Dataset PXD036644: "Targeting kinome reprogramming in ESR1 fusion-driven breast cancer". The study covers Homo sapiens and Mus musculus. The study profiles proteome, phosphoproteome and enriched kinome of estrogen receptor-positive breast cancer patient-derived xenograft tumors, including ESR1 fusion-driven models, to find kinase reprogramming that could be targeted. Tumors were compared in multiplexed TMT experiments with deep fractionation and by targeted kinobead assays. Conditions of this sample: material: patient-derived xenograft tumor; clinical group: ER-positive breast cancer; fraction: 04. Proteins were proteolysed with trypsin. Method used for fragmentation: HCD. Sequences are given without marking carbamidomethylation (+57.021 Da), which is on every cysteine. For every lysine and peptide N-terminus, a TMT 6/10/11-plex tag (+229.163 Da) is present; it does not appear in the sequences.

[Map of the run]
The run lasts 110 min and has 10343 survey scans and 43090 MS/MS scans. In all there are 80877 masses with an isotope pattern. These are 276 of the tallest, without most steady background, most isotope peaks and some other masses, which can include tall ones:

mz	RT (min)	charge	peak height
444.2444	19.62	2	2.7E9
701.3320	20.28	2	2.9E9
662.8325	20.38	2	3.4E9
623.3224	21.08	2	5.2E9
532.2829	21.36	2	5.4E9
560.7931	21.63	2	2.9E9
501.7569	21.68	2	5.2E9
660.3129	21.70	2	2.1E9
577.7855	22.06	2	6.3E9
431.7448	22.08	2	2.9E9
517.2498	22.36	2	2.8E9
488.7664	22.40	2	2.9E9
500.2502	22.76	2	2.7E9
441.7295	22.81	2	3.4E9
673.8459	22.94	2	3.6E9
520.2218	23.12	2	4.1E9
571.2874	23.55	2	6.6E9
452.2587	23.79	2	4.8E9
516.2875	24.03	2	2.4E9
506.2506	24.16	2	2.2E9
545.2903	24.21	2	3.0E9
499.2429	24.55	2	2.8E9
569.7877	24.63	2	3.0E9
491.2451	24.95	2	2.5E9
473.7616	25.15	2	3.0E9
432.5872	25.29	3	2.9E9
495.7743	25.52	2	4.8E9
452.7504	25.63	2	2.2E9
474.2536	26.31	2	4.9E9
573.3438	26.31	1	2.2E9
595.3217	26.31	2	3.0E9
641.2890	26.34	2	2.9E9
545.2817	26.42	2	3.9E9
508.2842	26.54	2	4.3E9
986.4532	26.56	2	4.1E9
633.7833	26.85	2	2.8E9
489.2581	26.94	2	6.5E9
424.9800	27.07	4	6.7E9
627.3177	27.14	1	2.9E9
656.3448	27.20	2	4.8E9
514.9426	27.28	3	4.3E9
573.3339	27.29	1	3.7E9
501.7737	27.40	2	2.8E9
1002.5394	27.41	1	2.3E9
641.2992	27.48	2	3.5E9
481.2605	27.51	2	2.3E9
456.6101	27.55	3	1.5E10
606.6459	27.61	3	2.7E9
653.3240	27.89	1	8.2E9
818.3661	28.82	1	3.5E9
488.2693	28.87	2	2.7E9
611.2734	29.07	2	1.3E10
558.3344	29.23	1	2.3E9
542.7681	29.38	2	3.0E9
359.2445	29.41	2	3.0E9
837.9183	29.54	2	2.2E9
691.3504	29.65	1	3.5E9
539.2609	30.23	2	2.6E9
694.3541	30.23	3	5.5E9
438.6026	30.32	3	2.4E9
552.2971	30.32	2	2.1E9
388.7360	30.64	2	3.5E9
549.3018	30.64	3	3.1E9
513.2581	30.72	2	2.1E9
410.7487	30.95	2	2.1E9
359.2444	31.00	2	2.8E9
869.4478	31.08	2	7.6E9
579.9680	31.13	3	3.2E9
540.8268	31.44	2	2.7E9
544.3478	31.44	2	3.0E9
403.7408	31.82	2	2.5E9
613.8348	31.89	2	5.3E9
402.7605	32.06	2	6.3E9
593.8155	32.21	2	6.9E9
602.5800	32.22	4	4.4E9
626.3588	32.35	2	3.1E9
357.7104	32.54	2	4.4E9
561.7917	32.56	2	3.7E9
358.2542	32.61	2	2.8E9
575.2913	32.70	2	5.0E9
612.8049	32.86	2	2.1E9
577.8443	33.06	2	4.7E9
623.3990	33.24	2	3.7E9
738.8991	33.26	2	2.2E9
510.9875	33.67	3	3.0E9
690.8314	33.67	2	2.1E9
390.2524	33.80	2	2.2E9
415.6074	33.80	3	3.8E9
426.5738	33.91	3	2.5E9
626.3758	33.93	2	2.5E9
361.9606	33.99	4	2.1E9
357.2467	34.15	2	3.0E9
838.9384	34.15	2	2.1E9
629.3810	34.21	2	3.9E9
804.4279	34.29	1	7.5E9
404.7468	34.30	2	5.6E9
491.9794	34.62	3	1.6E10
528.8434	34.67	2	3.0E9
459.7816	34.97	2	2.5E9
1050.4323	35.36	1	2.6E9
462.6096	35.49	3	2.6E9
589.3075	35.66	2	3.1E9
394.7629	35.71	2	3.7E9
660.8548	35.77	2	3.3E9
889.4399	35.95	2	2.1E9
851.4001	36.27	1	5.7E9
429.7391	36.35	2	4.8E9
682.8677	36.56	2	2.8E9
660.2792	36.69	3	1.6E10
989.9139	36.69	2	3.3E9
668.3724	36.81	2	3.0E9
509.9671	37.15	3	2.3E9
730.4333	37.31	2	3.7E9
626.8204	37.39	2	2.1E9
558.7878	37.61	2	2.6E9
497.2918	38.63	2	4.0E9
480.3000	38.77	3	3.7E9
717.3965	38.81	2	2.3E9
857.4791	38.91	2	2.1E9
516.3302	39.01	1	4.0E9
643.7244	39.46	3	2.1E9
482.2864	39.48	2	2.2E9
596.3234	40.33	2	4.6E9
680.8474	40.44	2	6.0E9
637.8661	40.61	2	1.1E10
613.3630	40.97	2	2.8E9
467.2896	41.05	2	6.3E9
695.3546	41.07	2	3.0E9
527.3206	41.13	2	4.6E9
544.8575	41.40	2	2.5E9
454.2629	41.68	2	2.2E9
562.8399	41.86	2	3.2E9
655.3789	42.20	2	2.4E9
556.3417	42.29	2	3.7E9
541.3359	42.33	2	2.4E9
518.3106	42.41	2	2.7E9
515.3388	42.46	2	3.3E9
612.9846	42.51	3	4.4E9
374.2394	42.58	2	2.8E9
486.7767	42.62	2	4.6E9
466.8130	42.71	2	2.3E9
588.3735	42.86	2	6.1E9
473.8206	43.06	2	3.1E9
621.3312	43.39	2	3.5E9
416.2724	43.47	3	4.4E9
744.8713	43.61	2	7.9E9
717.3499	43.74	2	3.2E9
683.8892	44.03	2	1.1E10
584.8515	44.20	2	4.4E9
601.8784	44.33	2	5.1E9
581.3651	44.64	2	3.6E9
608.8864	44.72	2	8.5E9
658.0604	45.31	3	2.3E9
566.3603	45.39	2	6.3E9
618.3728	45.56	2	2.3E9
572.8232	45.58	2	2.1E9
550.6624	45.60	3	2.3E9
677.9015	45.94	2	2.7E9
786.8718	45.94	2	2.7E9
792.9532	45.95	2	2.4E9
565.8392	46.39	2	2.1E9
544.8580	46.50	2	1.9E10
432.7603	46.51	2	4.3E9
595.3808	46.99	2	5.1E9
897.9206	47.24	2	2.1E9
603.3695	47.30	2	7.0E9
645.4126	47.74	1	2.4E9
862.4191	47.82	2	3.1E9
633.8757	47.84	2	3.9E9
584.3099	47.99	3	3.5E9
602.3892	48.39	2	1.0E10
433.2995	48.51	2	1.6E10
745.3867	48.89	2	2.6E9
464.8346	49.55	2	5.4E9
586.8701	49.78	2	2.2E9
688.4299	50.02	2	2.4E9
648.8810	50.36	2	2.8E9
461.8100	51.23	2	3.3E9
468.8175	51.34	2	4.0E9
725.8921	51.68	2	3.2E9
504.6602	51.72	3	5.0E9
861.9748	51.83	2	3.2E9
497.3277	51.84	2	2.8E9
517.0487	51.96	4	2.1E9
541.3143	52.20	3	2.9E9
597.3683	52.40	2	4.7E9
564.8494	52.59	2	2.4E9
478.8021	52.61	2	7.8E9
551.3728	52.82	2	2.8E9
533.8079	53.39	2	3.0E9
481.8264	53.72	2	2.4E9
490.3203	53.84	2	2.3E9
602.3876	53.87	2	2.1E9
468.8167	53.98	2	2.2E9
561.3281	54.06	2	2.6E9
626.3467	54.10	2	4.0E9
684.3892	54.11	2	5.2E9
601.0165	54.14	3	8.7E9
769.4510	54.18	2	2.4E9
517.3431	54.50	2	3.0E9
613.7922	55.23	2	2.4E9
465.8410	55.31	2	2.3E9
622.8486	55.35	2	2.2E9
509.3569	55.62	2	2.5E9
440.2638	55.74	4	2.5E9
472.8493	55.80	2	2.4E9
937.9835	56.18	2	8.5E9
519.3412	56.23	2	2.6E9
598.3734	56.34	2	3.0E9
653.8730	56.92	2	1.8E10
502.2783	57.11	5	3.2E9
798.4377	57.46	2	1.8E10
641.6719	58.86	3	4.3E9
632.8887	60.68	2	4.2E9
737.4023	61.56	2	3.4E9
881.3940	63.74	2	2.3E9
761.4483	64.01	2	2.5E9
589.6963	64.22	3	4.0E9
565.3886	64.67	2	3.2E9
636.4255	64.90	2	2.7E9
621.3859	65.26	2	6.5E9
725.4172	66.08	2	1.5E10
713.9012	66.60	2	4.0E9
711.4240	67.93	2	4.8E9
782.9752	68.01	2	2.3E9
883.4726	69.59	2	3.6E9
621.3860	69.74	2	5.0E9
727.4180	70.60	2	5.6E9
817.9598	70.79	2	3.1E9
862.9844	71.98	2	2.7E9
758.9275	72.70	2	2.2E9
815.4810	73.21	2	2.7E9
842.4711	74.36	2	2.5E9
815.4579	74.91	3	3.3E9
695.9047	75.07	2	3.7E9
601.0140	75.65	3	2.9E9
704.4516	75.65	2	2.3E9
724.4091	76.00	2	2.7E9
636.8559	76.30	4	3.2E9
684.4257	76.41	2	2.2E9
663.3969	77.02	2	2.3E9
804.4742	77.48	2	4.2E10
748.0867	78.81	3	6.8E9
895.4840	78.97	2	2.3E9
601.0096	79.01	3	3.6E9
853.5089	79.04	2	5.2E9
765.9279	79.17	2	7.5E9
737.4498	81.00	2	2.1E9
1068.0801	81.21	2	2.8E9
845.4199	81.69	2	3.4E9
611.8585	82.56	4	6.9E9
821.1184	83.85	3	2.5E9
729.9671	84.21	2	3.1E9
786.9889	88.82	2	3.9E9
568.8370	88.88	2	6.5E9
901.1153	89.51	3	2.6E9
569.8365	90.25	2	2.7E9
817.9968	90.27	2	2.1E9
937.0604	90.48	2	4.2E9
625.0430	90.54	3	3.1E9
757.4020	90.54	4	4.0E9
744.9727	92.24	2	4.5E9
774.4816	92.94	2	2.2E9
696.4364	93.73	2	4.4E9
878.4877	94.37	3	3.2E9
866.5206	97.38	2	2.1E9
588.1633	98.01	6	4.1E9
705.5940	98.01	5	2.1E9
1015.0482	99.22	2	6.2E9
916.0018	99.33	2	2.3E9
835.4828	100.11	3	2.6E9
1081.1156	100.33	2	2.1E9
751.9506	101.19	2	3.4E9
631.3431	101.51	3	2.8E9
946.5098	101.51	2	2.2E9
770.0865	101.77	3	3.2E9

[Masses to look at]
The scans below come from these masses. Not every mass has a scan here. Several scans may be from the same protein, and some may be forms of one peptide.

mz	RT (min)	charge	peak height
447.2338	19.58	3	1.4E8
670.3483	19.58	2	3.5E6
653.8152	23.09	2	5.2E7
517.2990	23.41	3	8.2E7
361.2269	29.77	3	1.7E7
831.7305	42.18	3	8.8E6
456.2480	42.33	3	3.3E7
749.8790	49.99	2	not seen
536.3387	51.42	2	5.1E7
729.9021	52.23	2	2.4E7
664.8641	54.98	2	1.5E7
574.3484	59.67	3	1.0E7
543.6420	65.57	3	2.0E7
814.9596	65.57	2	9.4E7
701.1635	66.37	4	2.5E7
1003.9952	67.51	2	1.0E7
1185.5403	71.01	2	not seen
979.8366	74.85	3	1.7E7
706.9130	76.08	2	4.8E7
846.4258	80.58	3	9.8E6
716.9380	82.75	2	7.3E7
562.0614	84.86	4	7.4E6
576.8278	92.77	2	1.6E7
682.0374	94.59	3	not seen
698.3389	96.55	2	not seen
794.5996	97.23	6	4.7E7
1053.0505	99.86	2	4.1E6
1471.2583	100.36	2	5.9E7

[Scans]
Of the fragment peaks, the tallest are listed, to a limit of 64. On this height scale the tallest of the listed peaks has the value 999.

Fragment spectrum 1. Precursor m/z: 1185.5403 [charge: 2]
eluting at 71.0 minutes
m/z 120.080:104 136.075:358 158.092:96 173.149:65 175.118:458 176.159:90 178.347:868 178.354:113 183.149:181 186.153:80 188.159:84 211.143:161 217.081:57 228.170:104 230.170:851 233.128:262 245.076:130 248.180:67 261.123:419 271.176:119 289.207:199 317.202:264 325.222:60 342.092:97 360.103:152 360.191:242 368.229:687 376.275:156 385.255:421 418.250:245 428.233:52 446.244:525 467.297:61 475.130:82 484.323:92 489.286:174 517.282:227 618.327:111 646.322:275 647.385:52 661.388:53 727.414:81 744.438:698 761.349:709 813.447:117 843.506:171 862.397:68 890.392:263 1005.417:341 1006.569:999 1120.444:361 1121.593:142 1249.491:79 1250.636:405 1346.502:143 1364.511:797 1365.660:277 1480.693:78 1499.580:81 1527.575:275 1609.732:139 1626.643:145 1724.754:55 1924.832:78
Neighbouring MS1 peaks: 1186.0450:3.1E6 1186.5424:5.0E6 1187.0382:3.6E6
Fragment ions: y1 +R = 175.118, y3 +PL = 385.255, y4 +V = 484.323, y5 +Y = 647.385, y6 +P = 744.438, y7 +V = 843.506, y8 +Y = 1006.569, y9 +D = 1121.593, y10 +E = 1250.636, y11 +D = 1365.660, y12 +D = 1480.693, y13 +E = 1609.732, y14 +D = 1724.754, y16 +AE = 1924.832, b1 +S = 317.202, b2 +E = 446.244, b3 +A = 517.282, b4 +E = 646.322, b5 +D = 761.349, b6 +E = 890.392, b7 +D = 1005.417, b8 +D = 1120.444, b9 +E = 1249.491, b10 +D = 1364.511, b11 +Y = 1527.575, b12 +V = 1626.643, y1-NH3 = 158.092, y2-NH3 = 271.176, y3-NH3 = 368.229, y4-NH3 = 467.297, y6-NH3 = 727.414, b2-H2O = 428.233, b10-H2O = 1346.502, a1 = 289.207, a2 = 418.250, a3 = 489.286, a4 = 618.327, a6 = 862.397, a11 = 1499.580, internal PL-CO = 183.149, internal PL = 211.143, internal ED-CO = 217.081, internal PY-CO = 233.128, internal ED = 245.076, internal PY = 261.123, internal DED-H2O = 342.092, internal DED = 360.103, internal YVP = 360.191, internal DEDD = 475.130, immonium Y = 136.075, tag ion = 230.170
Suggested sequence: SEAEDEDDEDYVPYVPLR
Posterior probability: 0.99
Runners-up: none

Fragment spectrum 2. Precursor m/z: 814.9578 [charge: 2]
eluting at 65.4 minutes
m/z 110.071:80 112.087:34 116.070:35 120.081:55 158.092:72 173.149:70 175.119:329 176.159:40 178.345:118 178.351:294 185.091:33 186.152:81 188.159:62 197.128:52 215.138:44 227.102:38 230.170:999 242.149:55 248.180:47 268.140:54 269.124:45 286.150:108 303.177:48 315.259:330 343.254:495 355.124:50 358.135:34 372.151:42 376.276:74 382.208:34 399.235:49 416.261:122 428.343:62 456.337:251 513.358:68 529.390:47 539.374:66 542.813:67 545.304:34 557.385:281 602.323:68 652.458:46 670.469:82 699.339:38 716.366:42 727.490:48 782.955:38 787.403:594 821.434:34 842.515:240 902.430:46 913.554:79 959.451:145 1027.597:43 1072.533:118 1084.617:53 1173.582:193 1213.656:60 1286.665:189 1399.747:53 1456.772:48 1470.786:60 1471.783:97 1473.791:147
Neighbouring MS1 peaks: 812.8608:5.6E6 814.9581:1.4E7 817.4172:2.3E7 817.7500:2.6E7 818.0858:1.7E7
Fragment ions: y1 +R = 175.119, y2 +Q = 303.177, y3 +I = 416.261, y4 +E = 545.304, y5 +G = 602.323, y6 +N = 716.366, y7 +A = 787.403, y8 +D = 902.430, y9 +G = 959.451, y10 +I = 1072.533, y11 +T = 1173.582, y12 +L = 1286.665, b1 +L = 343.254, b2 +L = 456.337, b3 +T = 557.385, b4 +I = 670.469, b5 +G = 727.490, b6 +D = 842.515, b7 +A = 913.554, b8 +N = 1027.597, b9 +G = 1084.617, b10 +E = 1213.656, y1-NH3 = 158.092, y2-NH3 = 286.150, y3-NH3 = 399.235, y6-NH3 = 699.339, b3-H2O = 539.374, b4-H2O = 652.458, a1 = 315.259, a2 = 428.343, a3 = 529.390, internal LT-H2O = 197.128, internal LT = 215.138, internal IQ = 242.149, internal GDAN = 358.135, internal ANGE = 372.151, immonium R-NH3 = 112.087, tag ion = 230.170
Suggested sequence: LLTIGDANGEIQR
Posterior probability: 0.99
Runners-up: none

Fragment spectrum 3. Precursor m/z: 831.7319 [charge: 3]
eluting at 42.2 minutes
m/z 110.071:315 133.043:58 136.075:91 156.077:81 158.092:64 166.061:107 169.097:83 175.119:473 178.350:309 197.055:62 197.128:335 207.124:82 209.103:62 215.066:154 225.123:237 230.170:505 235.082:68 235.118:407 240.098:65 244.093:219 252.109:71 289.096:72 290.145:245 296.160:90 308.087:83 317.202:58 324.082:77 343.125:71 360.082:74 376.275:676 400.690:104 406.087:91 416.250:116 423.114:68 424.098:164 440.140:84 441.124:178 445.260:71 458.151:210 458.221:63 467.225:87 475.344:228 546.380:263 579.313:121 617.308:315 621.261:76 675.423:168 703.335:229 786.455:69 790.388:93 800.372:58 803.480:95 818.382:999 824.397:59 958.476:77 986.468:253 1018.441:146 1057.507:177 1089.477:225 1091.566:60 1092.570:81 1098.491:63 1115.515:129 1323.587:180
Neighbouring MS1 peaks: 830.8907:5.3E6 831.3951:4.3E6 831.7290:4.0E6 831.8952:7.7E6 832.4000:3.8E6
Fragment ions: y1 +R = 175.119, y2 +D = 290.145, y6 = 703.335, y9 +AED = 1018.441, y10 +A = 1089.477, y12 +PH = 1323.587, b1 +S = 317.202, b2 +Q = 445.260, b4 +GD = 617.308, b6 +SN = 818.382, b8 +PA = 986.468, b9 +A = 1057.507, y1-NH3 = 158.092, b6-H2O = 800.372, a6 = 790.388, a8 = 958.476, internal PHAAED = 621.261, immonium H = 110.071, tag ion = 230.170
Suggested sequence: SQGDSNPAAIPHAAEDIQGDDR
Posterior probability: 0.99
Runners-up: none

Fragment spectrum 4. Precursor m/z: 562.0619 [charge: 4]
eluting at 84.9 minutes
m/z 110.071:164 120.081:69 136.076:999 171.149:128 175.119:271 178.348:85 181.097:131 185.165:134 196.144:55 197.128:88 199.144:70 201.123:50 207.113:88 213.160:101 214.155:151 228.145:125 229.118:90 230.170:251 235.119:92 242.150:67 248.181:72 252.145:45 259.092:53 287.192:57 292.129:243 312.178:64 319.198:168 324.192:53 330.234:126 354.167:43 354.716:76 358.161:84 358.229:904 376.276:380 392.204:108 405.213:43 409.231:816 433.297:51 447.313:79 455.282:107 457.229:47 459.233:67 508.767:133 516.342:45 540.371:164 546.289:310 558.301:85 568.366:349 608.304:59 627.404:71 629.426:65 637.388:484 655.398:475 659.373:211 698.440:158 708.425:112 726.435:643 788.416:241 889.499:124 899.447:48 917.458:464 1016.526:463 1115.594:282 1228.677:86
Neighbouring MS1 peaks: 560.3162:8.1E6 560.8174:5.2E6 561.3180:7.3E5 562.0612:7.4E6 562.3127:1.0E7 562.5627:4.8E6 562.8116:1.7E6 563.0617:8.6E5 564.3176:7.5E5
Fragment ions: y1 +R = 175.119, y2 +H = 312.178, y3 +P = 409.231, y4 +H = 546.289, y5 +L = 659.373, y6 +E = 788.416, y7 +E = 917.458, y7^2 = 459.233, y8 +V = 1016.526, y8^2 = 508.767, y9 +V = 1115.594, y9^2 = 558.301, y10 +I = 1228.677, b1 +G = 287.192, b2 +A = 358.229, b3 +P = 455.282, b4 +I = 568.366, b5 +S = 655.398, b6 +A = 726.435, b7 +Y = 889.499, y3-NH3 = 392.204, y7-H2O = 899.447, b5-H2O = 637.388, b6-H2O = 708.425, a2 = 330.234, a4 = 540.371, a5 = 627.404, a6 = 698.440, internal VV-CO = 171.149, internal IV-CO = 185.165, internal VV = 199.144, internal IS = 201.123, internal IV = 213.160, internal QI-CO = 214.155, internal VE = 229.118, internal HP = 235.119, internal QI = 242.150, internal EE = 259.092, internal YQ = 292.129, internal VEE = 358.161, internal YQI = 405.213, internal VVEE = 457.229, immonium H = 110.071, immonium Y = 136.076, tag ion = 230.170
Suggested sequence: GAPISAYQIVVEELHPHR
Posterior probability: 0.99
Runners-up: none

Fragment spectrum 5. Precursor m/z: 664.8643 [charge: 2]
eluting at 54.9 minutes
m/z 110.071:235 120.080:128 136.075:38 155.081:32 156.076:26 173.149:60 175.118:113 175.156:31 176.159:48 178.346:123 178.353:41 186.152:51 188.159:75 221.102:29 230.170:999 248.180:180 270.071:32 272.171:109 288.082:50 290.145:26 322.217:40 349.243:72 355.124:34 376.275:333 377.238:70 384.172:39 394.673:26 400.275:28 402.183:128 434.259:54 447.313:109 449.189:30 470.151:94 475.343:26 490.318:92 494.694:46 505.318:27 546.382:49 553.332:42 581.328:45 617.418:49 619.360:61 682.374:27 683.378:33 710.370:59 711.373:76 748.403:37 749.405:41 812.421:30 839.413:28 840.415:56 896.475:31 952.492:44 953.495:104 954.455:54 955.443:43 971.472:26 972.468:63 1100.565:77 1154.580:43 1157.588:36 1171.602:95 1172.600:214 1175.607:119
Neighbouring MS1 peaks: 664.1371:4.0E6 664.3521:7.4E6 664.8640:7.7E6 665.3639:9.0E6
Fragment ions: y1 +K = 376.275, y2 +N = 490.318, y3 +E = 619.360, y4 +E = 748.403, y6 +GF = 952.492, b1 +F = 377.238, b2 +G = 434.259, b3 +F = 581.328, b4 +E = 710.370, b5 +E = 839.413, a1 = 349.243, a3 = 553.332, a4 = 682.374, immonium F = 120.080, tag ion = 230.170
Suggested sequence: FGFEENK
Posterior probability: 0.99
Runners-up: none

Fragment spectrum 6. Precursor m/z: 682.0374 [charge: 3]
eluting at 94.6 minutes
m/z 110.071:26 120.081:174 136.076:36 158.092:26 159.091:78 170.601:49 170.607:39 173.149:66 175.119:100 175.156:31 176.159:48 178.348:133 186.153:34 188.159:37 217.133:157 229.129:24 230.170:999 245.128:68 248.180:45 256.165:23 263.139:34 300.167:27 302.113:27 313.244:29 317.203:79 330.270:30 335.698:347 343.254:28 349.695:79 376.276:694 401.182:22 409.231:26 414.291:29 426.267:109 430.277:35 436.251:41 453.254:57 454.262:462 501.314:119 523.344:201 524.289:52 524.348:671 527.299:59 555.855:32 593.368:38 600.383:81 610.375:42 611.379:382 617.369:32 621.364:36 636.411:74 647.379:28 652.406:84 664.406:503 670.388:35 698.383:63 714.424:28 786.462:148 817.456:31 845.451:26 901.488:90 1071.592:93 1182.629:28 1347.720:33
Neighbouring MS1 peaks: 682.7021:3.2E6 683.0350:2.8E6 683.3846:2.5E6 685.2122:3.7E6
Fragment ions: y1 +R = 175.119, y4 +LAA = 430.277, y5 +A = 501.314, y6 +V = 600.383, y7 +W = 786.462, y8 +D = 901.488, y10 +GL = 1071.592, b1 +S = 317.203, b2 +H = 454.262, b4 +PF = 698.383, b4^2 = 349.695, b5 +F = 845.451, y1-NH3 = 158.092, y2-NH3 = 229.129, y3-NH3 = 300.167, y10-H2O^2 = 527.299, y11-NH3 = 1182.629, b2-H2O = 436.251, a2 = 426.267, a4 = 670.388, a5 = 817.456, internal ALA = 256.165, internal DWV = 401.182, immonium H = 110.071, immonium F = 120.081, immonium W = 159.091, tag ion = 230.170
Suggested sequence: SHPFFQGLDWVALAAR
Posterior probability: 0.99
Runners-up: none

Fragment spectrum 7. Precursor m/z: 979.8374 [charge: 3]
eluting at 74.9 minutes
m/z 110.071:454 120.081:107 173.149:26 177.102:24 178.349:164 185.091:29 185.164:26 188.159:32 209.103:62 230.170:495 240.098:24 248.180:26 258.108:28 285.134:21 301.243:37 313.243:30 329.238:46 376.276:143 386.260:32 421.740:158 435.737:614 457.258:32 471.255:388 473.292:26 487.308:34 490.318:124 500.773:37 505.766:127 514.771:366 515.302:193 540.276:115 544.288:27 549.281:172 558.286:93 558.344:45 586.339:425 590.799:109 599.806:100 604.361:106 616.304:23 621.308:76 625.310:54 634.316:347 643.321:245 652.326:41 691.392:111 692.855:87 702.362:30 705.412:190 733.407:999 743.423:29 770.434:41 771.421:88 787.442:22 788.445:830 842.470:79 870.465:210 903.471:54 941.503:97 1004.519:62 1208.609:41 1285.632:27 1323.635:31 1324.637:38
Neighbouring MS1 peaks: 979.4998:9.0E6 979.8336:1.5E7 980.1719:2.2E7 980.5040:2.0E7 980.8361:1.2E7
Fragment ions: y1 +K = 376.276, y2 +N = 490.318, y3 +N = 604.361, y4 +S = 691.392, y5 +P = 788.445, y6 +D = 903.471, y7 +T = 1004.519, y9 +GF = 1208.609, y10 +D = 1323.635, b1 +V = 329.238, b2 +G = 386.260, b3 +E = 515.302, b4 +A = 586.339, b5 +F = 733.407, b6 +H = 870.465, b6^2 = 435.737, b7 +A = 941.503, b7^2 = 471.255, b8^2 +S = 514.771, b9^2 +S = 558.286, b11^2 +TS = 652.326, y2-NH3 = 473.292, y5-H2O = 770.434, y5-NH3 = 771.421, b8-H2O^2 = 505.766, b9-H2O^2 = 549.281, b10-H2O^2 = 599.806, b11-H2O = 1285.632, b11-H2O^2 = 643.321, b12-H2O^2 = 692.855, a1 = 301.243, a3 = 487.308, a4 = 558.344, a5 = 705.412, a6 = 842.470, internal PS = 185.091, internal HA = 209.103, internal GEA-H2O = 240.098, internal GEA = 258.108, internal FH = 285.134, immonium H = 110.071, immonium F = 120.081, tag ion = 230.170, y10 13C = 1324.637
Suggested sequence: VGEAFHASSTSVLVDGFTDPSNNK
Posterior probability: 0.99
Runners-up: none

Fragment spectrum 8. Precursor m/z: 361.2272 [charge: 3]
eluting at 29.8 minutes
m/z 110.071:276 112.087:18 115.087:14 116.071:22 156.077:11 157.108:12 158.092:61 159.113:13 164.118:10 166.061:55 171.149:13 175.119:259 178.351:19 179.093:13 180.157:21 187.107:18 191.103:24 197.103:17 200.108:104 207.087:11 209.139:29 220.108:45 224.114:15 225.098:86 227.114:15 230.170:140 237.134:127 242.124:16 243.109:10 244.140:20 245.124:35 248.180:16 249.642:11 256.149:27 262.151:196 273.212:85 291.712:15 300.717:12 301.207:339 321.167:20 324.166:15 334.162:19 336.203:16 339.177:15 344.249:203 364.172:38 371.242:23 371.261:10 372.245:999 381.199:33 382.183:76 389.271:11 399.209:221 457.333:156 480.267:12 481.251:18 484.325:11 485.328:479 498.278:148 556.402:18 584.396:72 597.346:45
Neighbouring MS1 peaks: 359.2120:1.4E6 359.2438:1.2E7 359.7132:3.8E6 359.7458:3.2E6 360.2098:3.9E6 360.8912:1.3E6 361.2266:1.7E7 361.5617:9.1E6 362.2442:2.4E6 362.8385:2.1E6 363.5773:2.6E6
Fragment ions: y1 +R = 175.119, y2 +S = 262.151, y3 +H = 399.209, y3^2 = 200.108, y4 +V = 498.278, y4^2 = 249.642, y5 +V = 597.346, b1 +A = 301.207, b2 +A = 372.245, b3 +I = 485.328, b4 +V = 584.396, y1-H2O = 157.108, y1-NH3 = 158.092, y2-H2O = 244.140, y2-NH3 = 245.124, y3-H2O = 381.199, y3-NH3 = 382.183, y3-H2O^2 = 191.103, y4-H2O = 480.267, y4-NH3 = 481.251, a1 = 273.212, a2 = 344.249, a3 = 457.333, a4 = 556.402, internal HS-CO = 197.103, internal HS-H2O = 207.087, internal VH-CO = 209.139, internal HS = 225.098, internal VH = 237.134, internal VHS = 324.166, internal VVH = 336.203, immonium H = 110.071, immonium R-NH3 = 112.087, tag ion = 230.170
Suggested sequence: AAIVVHSR
Posterior probability: 0.99
Runners-up: none

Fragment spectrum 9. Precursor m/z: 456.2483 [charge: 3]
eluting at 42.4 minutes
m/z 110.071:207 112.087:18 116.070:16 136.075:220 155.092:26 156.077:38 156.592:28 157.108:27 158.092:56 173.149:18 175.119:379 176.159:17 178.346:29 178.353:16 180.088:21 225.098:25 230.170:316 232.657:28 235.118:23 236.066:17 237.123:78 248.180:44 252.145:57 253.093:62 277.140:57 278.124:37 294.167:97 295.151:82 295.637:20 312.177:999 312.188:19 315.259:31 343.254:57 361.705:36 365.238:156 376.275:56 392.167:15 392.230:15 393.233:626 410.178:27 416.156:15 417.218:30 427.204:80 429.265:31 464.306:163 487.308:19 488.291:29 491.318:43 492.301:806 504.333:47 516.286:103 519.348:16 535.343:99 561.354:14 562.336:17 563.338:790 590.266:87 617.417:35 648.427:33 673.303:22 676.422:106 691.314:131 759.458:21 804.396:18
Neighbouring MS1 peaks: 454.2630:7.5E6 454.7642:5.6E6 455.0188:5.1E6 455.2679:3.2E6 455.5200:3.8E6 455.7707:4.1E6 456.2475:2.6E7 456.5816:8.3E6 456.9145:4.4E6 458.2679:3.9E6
Fragment ions: y1 +R = 175.119, y2 +H = 312.177, y2^2 = 156.592, y3 +D = 427.204, y4 +Y = 590.266, y4^2 = 295.637, y5 +T = 691.314, y6 +L = 804.396, b1 +Y = 393.233, b2 +V = 492.301, b3 +A = 563.338, b4 +L = 676.422, y1-H2O = 157.108, y1-NH3 = 158.092, y2-H2O = 294.167, y2-NH3 = 295.151, y3-NH3 = 410.178, y5-H2O = 673.303, b5-H2O = 759.458, a1 = 365.238, a2 = 464.306, a3 = 535.343, a4 = 648.427, internal DH-CO = 225.098, internal DH = 253.093, internal YDH = 416.156, immonium H = 110.071, immonium R-NH3 = 112.087, immonium Y = 136.075, tag ion = 230.170
Suggested sequence: YVALTYDHR
Posterior probability: 0.99
Runners-up: none

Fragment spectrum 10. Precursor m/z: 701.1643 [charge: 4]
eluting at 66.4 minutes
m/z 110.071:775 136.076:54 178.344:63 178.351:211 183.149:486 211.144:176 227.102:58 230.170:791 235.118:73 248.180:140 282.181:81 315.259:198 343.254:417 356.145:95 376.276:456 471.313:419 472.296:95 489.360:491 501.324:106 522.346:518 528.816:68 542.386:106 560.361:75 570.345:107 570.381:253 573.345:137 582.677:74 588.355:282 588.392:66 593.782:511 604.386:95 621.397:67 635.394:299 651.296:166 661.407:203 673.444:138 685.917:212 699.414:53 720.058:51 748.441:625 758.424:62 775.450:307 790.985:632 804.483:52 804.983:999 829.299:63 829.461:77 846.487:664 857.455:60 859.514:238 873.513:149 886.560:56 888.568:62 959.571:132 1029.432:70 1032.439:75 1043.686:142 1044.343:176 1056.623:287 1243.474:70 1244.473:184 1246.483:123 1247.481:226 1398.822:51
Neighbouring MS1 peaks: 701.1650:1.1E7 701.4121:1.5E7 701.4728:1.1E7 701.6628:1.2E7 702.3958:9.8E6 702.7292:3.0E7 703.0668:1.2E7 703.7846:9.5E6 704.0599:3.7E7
Fragment ions: y1 +K = 376.276, y2 +I = 489.360, y3 +D = 604.386, y4 +G = 661.407, y5 +N = 775.450, y6 +A = 846.487, y7 +I = 959.571, y8 +P = 1056.623, y8^2 = 528.816, b1 +I = 343.254, b2 +E = 472.296, b3 +T = 573.345, b5 +IK = 1043.686, b5^2 = 522.346, b7^2 +PE = 635.394, b8 +E = 1398.822, b9^2 +P = 748.441, b10^2 +L = 804.983, b11^2 +H = 873.513, b11^3 = 582.677, y5-NH3 = 758.424, y6-NH3 = 829.461, a1 = 315.259, internal PL-CO = 183.149, internal PL = 211.144, internal PE = 227.102, internal HP = 235.118, internal PIA = 282.181, internal PEE = 356.145, immonium H = 110.071, tag ion = 230.170
Suggested sequence: IETIKPEEPLHPIANGDIK
Posterior probability: 0.99
Runners-up: none

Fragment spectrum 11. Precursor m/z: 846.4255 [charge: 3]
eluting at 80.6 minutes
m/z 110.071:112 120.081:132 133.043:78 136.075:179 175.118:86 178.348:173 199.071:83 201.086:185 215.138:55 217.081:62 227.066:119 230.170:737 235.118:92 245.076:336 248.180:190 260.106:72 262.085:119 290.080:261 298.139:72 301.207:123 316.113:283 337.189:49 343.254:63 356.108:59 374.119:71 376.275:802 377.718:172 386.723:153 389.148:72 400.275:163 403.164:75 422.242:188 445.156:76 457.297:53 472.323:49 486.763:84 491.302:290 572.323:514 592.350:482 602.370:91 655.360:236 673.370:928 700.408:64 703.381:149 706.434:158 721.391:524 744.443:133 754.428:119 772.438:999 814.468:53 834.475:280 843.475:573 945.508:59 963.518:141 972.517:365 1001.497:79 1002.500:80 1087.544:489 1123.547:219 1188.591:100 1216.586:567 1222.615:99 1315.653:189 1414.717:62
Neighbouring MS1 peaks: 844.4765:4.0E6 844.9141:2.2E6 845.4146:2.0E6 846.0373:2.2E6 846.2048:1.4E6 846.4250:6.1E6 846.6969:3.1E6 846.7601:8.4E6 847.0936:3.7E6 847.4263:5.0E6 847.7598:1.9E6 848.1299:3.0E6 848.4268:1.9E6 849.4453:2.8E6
Fragment ions: y1 +K = 376.275, y2 +D = 491.302, y3 +T = 592.350, y4 +E = 721.391, y5 +I = 834.475, y6 +E = 963.518, y7 +C = 1123.547, y8 +V = 1222.615, b1 +A = 301.207, b2 +V = 400.275, b3 +G = 457.297, b4 +D = 572.323, b5 +T = 673.370, b6 +V = 772.438, b7 +A = 843.475, b8 +E = 972.517, b9 +D = 1087.544, b10 +E = 1216.586, b11 +V = 1315.653, b12 +V = 1414.717, y4-H2O = 703.381, y6-H2O = 945.508, b5-H2O = 655.360, b6-H2O = 754.428, a6 = 744.443, a10 = 1188.591, internal DT-H2O = 199.071, internal AE = 201.086, internal DT = 217.081, internal ED-H2O = 227.066, internal ED = 245.076, internal VC = 260.106, internal CE-CO = 262.085, internal CE = 290.080, internal AED = 316.113, internal EDE-H2O = 356.108, internal EDE = 374.119, internal VCE = 389.148, internal CEI = 403.164, internal AEDE = 445.156, immonium C(cam) = 133.043, tag ion = 230.170
Suggested sequence: AVGDTVAEDEVVCEIETDK
Posterior probability: 0.99
Runners-up: none

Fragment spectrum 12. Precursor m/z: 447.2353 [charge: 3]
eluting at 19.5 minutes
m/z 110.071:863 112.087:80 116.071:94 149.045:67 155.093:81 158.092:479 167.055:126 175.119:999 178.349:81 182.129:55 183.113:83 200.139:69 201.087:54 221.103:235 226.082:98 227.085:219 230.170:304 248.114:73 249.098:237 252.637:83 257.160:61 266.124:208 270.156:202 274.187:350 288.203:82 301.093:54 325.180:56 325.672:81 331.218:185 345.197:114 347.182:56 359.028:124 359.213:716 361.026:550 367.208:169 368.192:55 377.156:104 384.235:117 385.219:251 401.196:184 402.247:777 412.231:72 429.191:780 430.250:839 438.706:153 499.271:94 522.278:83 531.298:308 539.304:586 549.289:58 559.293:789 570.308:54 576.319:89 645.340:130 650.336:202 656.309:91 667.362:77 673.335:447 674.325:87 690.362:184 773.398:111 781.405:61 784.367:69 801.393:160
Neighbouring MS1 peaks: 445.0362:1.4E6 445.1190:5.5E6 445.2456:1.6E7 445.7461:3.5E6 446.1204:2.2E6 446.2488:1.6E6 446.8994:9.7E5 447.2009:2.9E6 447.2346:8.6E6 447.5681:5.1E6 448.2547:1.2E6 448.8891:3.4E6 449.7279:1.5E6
Fragment ions: y1 +R = 175.119, y2 +V = 274.187, y3 +Q = 402.247, y4 +H = 539.304, y4^2 = 270.156, y5 +Q = 667.362, y6 +N = 781.405, b1 +E = 359.213, b2 +A = 430.250, b3 +E = 559.293, b4 +N = 673.335, b5 +Q = 801.393, y1-NH3 = 158.092, y2-NH3 = 257.160, y3-H2O = 384.235, y3-NH3 = 385.219, y4-NH3 = 522.278, y5-NH3 = 650.336, y5-NH3^2 = 325.672, b4-NH3 = 656.309, b5-NH3 = 784.367, a1 = 331.218, a3 = 531.298, a4 = 645.340, a5 = 773.398, internal AE = 201.087, internal QH = 266.124, immonium H = 110.071, immonium R-NH3 = 112.087, tag ion = 230.170
Suggested sequence: EAENQHQVR
Posterior probability: 0.99
Runners-up: none

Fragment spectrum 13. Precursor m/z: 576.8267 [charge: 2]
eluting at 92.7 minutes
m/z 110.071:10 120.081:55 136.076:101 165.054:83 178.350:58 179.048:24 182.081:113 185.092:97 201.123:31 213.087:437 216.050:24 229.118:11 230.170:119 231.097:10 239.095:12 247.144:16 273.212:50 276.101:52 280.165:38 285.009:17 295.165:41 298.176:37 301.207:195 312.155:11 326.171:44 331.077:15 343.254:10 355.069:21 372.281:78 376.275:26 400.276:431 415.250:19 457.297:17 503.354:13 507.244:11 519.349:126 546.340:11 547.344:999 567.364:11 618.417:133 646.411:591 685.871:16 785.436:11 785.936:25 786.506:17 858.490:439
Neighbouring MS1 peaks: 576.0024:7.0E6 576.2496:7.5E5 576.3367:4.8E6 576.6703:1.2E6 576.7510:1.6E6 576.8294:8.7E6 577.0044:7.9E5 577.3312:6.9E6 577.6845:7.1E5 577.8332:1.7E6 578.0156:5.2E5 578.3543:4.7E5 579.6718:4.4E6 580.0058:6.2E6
Fragment ions: y1 +Y = 182.081, y2 +I = 295.165, y4 +PD = 507.244, b1 +A = 301.207, b2 +V = 400.276, b3 +F = 547.344, b4 +V = 646.411, b6 +PD = 858.490, a1 = 273.212, a2 = 372.281, a3 = 519.349, a4 = 618.417, internal PD-CO = 185.092, internal DI-CO = 201.123, internal PD = 213.087, internal DI = 229.118, internal VF = 247.144, internal VPD = 312.155, internal PDI = 326.171, immonium F = 120.081, immonium Y = 136.076, tag ion = 230.170
Suggested sequence: AVFVPDIY
Posterior probability: 0.99
Runners-up: none

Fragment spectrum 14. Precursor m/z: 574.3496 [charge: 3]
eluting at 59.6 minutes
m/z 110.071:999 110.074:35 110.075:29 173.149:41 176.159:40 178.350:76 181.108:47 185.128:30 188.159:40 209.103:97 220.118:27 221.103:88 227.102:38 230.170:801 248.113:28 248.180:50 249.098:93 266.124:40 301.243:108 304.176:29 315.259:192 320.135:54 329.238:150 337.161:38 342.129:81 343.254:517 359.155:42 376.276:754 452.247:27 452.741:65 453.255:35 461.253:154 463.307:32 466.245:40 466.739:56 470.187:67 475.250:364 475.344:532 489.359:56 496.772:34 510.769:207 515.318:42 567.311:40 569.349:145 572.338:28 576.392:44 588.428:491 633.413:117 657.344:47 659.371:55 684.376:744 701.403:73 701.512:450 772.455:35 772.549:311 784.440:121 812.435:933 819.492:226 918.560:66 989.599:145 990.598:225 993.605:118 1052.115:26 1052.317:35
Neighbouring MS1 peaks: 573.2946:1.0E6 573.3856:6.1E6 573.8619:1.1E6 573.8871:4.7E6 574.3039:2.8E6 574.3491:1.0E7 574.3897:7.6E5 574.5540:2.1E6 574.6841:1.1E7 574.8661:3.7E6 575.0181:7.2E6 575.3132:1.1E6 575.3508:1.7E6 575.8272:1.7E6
Fragment ions: y1 +K = 376.276, y2 +V = 475.344, y3 +L = 588.428, y4 +L = 701.512, y5 +A = 772.549, b1 +I = 343.254, b3 +PE = 569.349, b4 +D = 684.376, b5 +Q = 812.435, b6^2 +H = 475.250, b7^2 +A = 510.769, b8^2 +L = 567.311, b6-H2O^2 = 466.245, b6-NH3^2 = 466.739, a1 = 315.259, a5 = 784.440, internal HA-CO = 181.108, internal AL = 185.128, internal HA = 209.103, internal PE = 227.102, internal QH = 266.124, internal QHA = 337.161, internal PED = 342.129, internal PEDQ = 470.187, immonium H = 110.071, tag ion = 230.170
Suggested sequence: IPEDQHALLVK
Posterior probability: 0.99
Runners-up: none

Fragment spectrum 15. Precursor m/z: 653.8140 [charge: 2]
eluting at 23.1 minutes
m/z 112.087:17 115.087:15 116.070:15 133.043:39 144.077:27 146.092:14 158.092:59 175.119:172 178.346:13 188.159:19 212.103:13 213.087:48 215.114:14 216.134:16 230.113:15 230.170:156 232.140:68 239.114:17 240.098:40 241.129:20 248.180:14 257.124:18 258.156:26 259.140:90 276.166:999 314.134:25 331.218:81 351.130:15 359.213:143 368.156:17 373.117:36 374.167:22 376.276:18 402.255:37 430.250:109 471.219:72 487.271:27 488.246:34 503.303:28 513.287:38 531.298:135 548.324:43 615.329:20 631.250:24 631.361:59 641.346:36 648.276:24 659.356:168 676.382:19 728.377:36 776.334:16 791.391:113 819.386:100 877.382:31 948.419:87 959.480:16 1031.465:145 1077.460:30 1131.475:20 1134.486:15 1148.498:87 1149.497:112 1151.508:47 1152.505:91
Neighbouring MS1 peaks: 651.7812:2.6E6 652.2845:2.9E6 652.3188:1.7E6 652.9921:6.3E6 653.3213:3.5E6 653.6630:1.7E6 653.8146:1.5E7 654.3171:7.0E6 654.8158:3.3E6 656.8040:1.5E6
Fragment ions: y1 +R = 175.119, y2 +T = 276.166, y4 +PD = 488.246, y5 +C = 648.276, y6 +Q = 776.334, y7 +T = 877.382, y8 +A = 948.419, b1 +E = 359.213, b2 +A = 430.250, b3 +T = 531.298, b4 +Q = 659.356, b5 +C = 819.386, b7 +PD = 1031.465, y1-NH3 = 158.092, y2-H2O = 258.156, y2-NH3 = 259.140, y3-NH3 = 374.167, y4-NH3 = 471.219, y5-NH3 = 631.250, b3-H2O = 513.287, b4-H2O = 641.346, a1 = 331.218, a2 = 402.255, a3 = 503.303, a4 = 631.361, a5 = 791.391, internal TQ-H2O = 212.103, internal PD = 213.087, internal TQ = 230.113, internal PDT = 314.134, internal CPD = 373.117, immonium R-NH3 = 112.087, immonium C(cam) = 133.043, tag ion = 230.170
Suggested sequence: EATQCPDTR
Posterior probability: 0.99
Runners-up: none

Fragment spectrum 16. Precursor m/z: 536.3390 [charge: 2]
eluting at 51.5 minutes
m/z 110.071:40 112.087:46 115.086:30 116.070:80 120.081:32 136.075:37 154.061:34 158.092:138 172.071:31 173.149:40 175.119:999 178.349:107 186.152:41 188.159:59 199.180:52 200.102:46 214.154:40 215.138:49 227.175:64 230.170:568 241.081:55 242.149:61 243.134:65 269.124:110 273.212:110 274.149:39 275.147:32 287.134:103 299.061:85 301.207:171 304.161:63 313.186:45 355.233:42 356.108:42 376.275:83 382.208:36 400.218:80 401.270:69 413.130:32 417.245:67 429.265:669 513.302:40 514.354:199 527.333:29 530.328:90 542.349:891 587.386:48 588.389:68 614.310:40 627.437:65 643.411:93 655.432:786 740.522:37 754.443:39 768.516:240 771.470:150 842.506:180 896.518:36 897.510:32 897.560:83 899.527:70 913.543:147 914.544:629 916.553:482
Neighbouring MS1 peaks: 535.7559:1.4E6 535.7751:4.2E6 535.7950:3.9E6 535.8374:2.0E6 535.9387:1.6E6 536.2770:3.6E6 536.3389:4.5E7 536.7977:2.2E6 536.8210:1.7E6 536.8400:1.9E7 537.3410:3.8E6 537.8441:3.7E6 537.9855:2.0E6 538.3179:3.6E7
Fragment ions: y1 +R = 175.119, y2 +E = 304.161, y3 +L = 417.245, y4 +L = 530.328, y5 +I = 643.411, y6 +Q = 771.470, b1 +A = 301.207, b2 +Q = 429.265, b3 +I = 542.349, b4 +L = 655.432, b5 +L = 768.516, b6 +E = 897.560, y1-NH3 = 158.092, y2-NH3 = 287.134, y3-NH3 = 400.218, y4-NH3 = 513.302, y6-NH3 = 754.443, a1 = 273.212, a2 = 401.270, a3 = 514.354, a4 = 627.437, a5 = 740.522, p-H2O^2 = 527.333, internal IL-CO = 199.180, internal QI-CO = 214.154, internal LE-CO = 215.138, internal IL = 227.175, internal QI = 242.149, internal LE = 243.134, internal QIL = 355.233, immonium R-NH3 = 112.087, tag ion = 230.170
Suggested sequence: AQILLER
Posterior probability: 0.50
Runners-up: AQLLLER, probability 0.50

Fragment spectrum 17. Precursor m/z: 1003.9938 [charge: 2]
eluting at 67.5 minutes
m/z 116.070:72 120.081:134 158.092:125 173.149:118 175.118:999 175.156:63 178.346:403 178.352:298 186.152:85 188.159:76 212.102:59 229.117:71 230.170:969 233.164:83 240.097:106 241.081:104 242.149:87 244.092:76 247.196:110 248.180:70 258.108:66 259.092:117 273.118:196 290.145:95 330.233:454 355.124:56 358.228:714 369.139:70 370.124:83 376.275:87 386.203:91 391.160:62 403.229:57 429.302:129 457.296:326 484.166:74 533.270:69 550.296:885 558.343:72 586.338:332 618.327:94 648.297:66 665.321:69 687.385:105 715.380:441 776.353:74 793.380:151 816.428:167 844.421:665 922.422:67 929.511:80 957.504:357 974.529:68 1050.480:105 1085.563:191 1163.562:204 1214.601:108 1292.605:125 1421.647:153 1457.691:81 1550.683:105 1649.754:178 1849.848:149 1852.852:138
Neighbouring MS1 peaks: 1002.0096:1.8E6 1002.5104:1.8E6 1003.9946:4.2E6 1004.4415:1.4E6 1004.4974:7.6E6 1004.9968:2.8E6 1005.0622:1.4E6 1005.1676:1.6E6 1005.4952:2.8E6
Fragment ions: y1 +R = 175.118, y2 +D = 290.145, y3 +L = 403.229, y4 +F = 550.296, y5 +D = 665.321, y6 +Q = 793.380, y7 +E = 922.422, y8 +Q = 1050.480, y9 +L = 1163.562, y10 +E = 1292.605, y11 +E = 1421.647, y12 +E = 1550.683, y13 +V = 1649.754, b1 +Q = 358.228, b2 +V = 457.296, b3 +E = 586.338, b4 +E = 715.380, b5 +E = 844.421, b6 +L = 957.504, b7 +Q = 1085.563, b8 +E = 1214.601, b10 +QD = 1457.691, y1-NH3 = 158.092, y2-NH3 = 273.118, y3-NH3 = 386.203, y4-NH3 = 533.270, y5-NH3 = 648.297, y6-NH3 = 776.353, a1 = 330.233, a2 = 429.302, a3 = 558.343, a4 = 687.385, a5 = 816.428, a6 = 929.511, internal VE = 229.117, internal QE-H2O = 240.097, internal EE-H2O = 241.081, internal LQ = 242.149, internal QD = 244.092, internal QE = 258.108, internal EE = 259.092, internal QDF = 391.160, immonium F = 120.081, tag ion = 230.170
Suggested sequence: QVEEELQEQDFLDR
Posterior probability: 0.99
Runners-up: none

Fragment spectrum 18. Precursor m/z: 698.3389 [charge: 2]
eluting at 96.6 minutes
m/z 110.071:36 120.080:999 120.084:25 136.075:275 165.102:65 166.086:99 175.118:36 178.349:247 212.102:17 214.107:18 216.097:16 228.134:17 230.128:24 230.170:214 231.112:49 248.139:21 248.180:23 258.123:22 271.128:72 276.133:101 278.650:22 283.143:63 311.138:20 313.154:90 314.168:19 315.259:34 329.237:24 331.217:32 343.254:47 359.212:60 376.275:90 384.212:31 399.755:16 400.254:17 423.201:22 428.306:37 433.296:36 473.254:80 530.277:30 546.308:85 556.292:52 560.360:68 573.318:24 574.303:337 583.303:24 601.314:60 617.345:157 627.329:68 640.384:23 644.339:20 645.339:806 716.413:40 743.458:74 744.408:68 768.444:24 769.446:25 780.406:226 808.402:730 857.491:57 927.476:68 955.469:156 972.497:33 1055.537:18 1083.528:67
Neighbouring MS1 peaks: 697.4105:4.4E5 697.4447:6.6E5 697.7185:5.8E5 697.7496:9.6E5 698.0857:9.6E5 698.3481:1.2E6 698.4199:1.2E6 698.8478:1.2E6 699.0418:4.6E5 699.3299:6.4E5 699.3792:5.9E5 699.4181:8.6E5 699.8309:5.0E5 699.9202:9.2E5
Fragment ions: y1 +F = 166.086, y2 +F = 313.154, b1 +E = 359.212, b2 +N = 473.254, b3 +T = 574.303, b4 +A = 645.339, b5 +Y = 808.402, b6 +F = 955.469, b7 +Q = 1083.528, y3-H2O = 423.201, b3-H2O = 556.292, b4-H2O = 627.329, a1 = 331.217, a3 = 546.308, a4 = 617.345, a5 = 780.406, a6 = 927.476, a7 = 1055.537, internal NT = 216.097, internal FQ-CO = 248.139, internal FQ = 276.133, internal YF-CO = 283.143, internal YF = 311.138, immonium F = 120.080, immonium Y = 136.075, tag ion = 230.170
Suggested sequence: ENTAYFQFF
Posterior probability: 0.99
Runners-up: none

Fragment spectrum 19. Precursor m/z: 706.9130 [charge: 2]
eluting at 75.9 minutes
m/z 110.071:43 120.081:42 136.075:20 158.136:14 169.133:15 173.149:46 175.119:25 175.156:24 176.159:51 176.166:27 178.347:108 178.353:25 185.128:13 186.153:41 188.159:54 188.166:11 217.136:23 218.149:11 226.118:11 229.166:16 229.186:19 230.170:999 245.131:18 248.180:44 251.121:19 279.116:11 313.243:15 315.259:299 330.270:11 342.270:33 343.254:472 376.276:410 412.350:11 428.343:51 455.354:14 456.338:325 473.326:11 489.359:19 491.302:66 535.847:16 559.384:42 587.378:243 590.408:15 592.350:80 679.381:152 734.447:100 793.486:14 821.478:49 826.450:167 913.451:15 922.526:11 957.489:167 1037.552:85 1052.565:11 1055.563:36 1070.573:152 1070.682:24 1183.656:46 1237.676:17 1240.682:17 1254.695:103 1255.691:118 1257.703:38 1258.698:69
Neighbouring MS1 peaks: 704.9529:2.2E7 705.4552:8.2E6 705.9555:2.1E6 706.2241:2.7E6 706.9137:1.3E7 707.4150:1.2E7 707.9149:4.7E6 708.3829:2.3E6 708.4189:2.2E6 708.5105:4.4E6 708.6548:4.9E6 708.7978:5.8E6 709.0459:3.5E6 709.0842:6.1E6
Fragment ions: y1 +K = 376.276, y2 +D = 491.302, y3 +T = 592.350, y4 +S = 679.381, y5 +F = 826.450, y6 +M = 957.489, y7 +I = 1070.573, b1 +I = 343.254, b2 +I = 456.338, b3 +M = 587.378, b4 +F = 734.447, b5 +S = 821.478, b6 +T = 922.526, b7 +D = 1037.552, y7-H2O = 1052.565, a1 = 315.259, a2 = 428.343, a3 = 559.384, a5 = 793.486, internal IM-CO = 217.136, internal IM = 245.131, internal MF-CO = 251.121, internal MF = 279.116, immonium F = 120.081, tag ion = 230.170
Suggested sequence: IIMFSTDK
Posterior probability: 0.99
Runners-up: none

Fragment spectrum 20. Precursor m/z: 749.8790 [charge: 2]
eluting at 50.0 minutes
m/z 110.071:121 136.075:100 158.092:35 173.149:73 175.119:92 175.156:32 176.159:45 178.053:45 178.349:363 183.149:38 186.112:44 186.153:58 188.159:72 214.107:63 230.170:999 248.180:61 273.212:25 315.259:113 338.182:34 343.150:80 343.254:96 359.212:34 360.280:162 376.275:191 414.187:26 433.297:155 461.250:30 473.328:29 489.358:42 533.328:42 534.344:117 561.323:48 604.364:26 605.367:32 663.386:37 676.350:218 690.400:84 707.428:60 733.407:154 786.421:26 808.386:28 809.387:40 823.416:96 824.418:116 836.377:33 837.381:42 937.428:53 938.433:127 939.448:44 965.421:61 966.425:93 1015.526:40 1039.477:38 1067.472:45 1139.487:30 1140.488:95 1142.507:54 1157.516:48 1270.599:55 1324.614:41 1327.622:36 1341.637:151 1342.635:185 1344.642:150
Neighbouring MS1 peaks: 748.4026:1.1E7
Fragment ions: y1 +K = 376.275, y2 +G = 433.297, y3 +T = 534.344, y4 +E = 663.386, y5 +C = 823.416, b1 +L = 343.254, b2 +W[+31.9898] = 561.323, b3 +D = 676.350, b4 +C = 836.377, b5 +E = 965.421, y7-NH3 = 1139.487, a1 = 315.259, a2 = 533.328, a4 = 808.386, a5 = 937.428, tag ion = 230.170
Suggested sequence: LW[+31.9898]DCETGK
Posterior probability: 0.90
Runners-up: none

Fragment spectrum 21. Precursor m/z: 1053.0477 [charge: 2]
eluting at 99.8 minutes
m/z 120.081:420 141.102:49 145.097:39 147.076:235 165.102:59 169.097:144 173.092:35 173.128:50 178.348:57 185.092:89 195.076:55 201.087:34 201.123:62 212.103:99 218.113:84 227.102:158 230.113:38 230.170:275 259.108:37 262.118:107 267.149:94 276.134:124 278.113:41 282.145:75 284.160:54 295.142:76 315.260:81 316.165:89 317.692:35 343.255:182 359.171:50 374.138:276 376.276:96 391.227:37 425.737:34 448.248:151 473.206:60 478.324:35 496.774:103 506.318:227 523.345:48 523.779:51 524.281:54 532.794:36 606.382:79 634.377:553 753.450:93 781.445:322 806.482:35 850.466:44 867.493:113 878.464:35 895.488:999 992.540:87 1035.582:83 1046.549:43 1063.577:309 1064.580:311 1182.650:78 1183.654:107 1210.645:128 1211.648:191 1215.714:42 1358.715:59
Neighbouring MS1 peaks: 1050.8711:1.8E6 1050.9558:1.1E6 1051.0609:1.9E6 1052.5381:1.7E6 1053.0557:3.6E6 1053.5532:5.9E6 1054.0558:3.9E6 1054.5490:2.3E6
Fragment ions: y1 +Q = 147.076, y2 +A = 218.113, b1 +L = 343.255, b2 +Y = 506.318, b3 +Q = 634.377, b4 +F = 781.445, b5 +N = 895.488, b6 +P = 992.540, b7 +A = 1063.577, b8 +F = 1210.645, y2-NH3 = 201.087, b5-NH3 = 878.464, b7-NH3 = 1046.549, a1 = 315.260, a2 = 478.324, a3 = 606.382, a4 = 753.450, a5 = 867.493, a7 = 1035.582, a8 = 1182.650, internal PA-CO = 141.102, internal TA-CO = 145.097, internal PA = 169.097, internal TA = 173.092, internal TV-CO = 173.128, internal TV = 201.123, internal NP = 212.103, internal QT = 230.113, internal FN = 262.118, internal FF-CO = 267.149, internal QF = 276.134, internal FF = 295.142, internal PAF = 316.165, internal FNP = 359.171, immonium F = 120.081, tag ion = 230.170, b7 13C = 1064.580, a8 13C = 1183.654, b8 13C = 1211.648
Suggested sequence: LYQFNPAFFQTTVTAQ
Posterior probability: 0.99
Runners-up: none

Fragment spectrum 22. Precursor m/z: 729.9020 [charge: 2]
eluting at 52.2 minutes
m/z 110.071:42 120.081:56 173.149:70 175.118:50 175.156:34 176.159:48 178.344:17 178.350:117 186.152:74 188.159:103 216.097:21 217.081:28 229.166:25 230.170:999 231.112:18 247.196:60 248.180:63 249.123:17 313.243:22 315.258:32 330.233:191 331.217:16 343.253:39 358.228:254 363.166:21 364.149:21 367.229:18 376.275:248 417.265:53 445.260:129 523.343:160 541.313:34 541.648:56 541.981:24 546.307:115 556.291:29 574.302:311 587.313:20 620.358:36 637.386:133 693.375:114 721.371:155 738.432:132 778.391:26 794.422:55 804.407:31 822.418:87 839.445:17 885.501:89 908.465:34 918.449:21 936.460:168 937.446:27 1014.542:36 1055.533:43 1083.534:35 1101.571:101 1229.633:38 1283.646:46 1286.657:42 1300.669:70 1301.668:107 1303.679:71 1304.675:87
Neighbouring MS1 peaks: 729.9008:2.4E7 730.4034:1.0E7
Fragment ions: y1 +K = 376.275, y2 +F = 523.343, y3 +N = 637.386, y4 +T = 738.432, y5 +F = 885.501, y6 +E = 1014.542, y7 +S = 1101.571, b1 +Q = 358.228, b2 +S = 445.260, b3 +E = 574.302, b4 +F = 721.371, b5 +T = 822.418, b6 +N = 936.460, b7 +F = 1083.534, y3-NH3 = 620.358, b3-H2O = 556.291, b5-H2O = 804.407, b6-H2O = 918.449, a1 = 330.233, a2 = 417.265, a3 = 546.307, a4 = 693.375, a5 = 794.422, a6 = 908.465, a7 = 1055.533, internal TN = 216.097, internal SE = 217.081, internal FT-H2O = 231.112, internal FT = 249.123, internal FTN = 363.166, internal SEF = 364.149, immonium F = 120.081, tag ion = 230.170
Suggested sequence: QSEFTNFK
Posterior probability: 0.99
Runners-up: none

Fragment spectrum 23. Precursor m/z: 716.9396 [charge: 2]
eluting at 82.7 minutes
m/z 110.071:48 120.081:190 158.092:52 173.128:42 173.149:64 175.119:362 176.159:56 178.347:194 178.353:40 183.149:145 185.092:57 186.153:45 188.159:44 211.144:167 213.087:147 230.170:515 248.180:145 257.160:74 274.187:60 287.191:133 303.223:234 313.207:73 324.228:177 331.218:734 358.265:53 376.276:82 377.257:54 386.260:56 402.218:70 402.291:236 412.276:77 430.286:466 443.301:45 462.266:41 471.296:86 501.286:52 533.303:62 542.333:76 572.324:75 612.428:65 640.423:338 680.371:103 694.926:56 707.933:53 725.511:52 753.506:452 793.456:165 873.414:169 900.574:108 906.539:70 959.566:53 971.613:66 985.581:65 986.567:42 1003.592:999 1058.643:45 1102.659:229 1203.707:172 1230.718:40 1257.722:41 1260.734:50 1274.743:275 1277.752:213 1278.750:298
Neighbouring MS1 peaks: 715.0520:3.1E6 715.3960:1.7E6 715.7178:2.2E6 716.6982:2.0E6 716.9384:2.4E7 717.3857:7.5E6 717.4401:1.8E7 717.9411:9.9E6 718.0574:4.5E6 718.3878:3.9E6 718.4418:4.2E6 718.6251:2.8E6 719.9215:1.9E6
Fragment ions: y1 +R = 175.119, y2 +V = 274.187, y4 +ST = 462.266, y5 +A = 533.303, y6 +F = 680.371, y7 +L = 793.456, y8 +I = 906.539, y9 +P = 1003.592, y10 +V = 1102.659, b1 +T = 331.218, b2 +V = 430.286, b4 +PI = 640.423, b5 +L = 753.506, b6 +F = 900.574, b7 +A = 971.613, b8 +S = 1058.643, y1-NH3 = 158.092, y2-NH3 = 257.160, y9-H2O = 985.581, y9-NH3 = 986.567, b2-H2O = 412.276, a1 = 303.223, a2 = 402.291, a4 = 612.428, a5 = 725.511, p-H2O^2 = 707.933, internal PI-CO = 183.149, internal PI = 211.144, internal PIL = 324.228, internal PILF = 471.296, internal PILFA = 542.333, immonium F = 120.081, tag ion = 230.170
Suggested sequence: TVPILFASTVR
Posterior probability: 0.99
Runners-up: none

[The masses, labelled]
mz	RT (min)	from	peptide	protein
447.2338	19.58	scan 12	EAENQHQVR	SLC27A4
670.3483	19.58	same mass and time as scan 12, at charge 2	EAENQHQVR	SLC27A4
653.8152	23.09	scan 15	EATQCPDTR	KPNB1
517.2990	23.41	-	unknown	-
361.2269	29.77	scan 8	AAIVVHSR	SLC27A4 (or a close relative)
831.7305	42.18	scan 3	SQGDSNPAAIPHAAEDIQGDDR	PAFAH1B2
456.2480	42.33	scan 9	YVALTYDHR	DLST
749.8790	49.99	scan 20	LW[+31.9898]DCETGK	EIF3I
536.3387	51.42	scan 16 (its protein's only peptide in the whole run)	AQILLER (I or L uncertain)	STAP2 (or a close relative) (rests on one peptide)
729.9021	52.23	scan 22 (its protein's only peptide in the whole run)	QSEFTNFK	SYNJ2 (rests on one peptide)
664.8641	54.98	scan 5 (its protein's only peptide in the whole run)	FGFEENK	MND1 (or a close relative) (rests on one peptide)
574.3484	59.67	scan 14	IPEDQHALLVK	UFL1
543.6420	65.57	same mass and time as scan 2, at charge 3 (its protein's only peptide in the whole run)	LLTIGDANGEIQR	CARM1 (rests on one peptide)
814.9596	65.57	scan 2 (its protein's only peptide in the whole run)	LLTIGDANGEIQR	CARM1 (rests on one peptide)
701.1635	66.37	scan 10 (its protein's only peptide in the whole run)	IETIKPEEPLHPIANGDIK	SUCO (rests on one peptide)
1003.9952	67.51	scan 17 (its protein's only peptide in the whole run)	QVEEELQEQDFLDR	PAIP2B (rests on one peptide)
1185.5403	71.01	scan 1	SEAEDEDDEDYVPYVPLR	DDX41
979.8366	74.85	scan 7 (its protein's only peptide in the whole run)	VGEAFHASSTSVLVDGFTDPSNNK	SMAD1 (or a close relative) (rests on one peptide)
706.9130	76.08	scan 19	IIMFSTDK	EIF3I
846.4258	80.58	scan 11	AVGDTVAEDEVVCEIETDK	DLST
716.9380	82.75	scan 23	TVPILFASTVR	SLC27A4
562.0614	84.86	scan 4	GAPISAYQIVVEELHPHR	PTPRK
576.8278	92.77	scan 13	AVFVPDIY	UFL1
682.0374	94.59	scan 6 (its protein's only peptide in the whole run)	SHPFFQGLDWVALAAR	Rps6ka4 (rests on one peptide)
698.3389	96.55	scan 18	ENTAYFQFF	Plec (or a close relative)
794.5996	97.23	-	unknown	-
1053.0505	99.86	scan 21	LYQFNPAFFQTTVTAQ	EIF3K
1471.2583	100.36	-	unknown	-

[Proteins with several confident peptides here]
- Scans 8, 12 and 23: 3 peptides of Long-chain fatty acid transport protein 4 (SLC27A4, Q6P1M0, Homo sapiens). These scans cover residues 75-85, 255-262 and 348-356 of its 643 residues. 1 of the peptides could also come from a close relative.
- Scans 9 and 11: 2 peptides of Dihydrolipoyllysine-residue succinyltransferase component of 2-oxoglutarate dehydrogenase complex, mitochondrial (DLST, P36957, Homo sapiens). These scans cover residues 92-110 and 417-425 of its 453 residues.
- Scans 13 and 14: 2 peptides of E3 UFM1-protein ligase 1 (UFL1, O94874, Homo sapiens). These scans cover residues 242-249 and 720-730 of its 794 residues.
- Scans 19 and 20: 2 peptides of Eukaryotic translation initiation factor 3 subunit I (EIF3I, Q13347, Homo sapiens). These scans cover residues 78-85 and 107-114 of its 325 residues.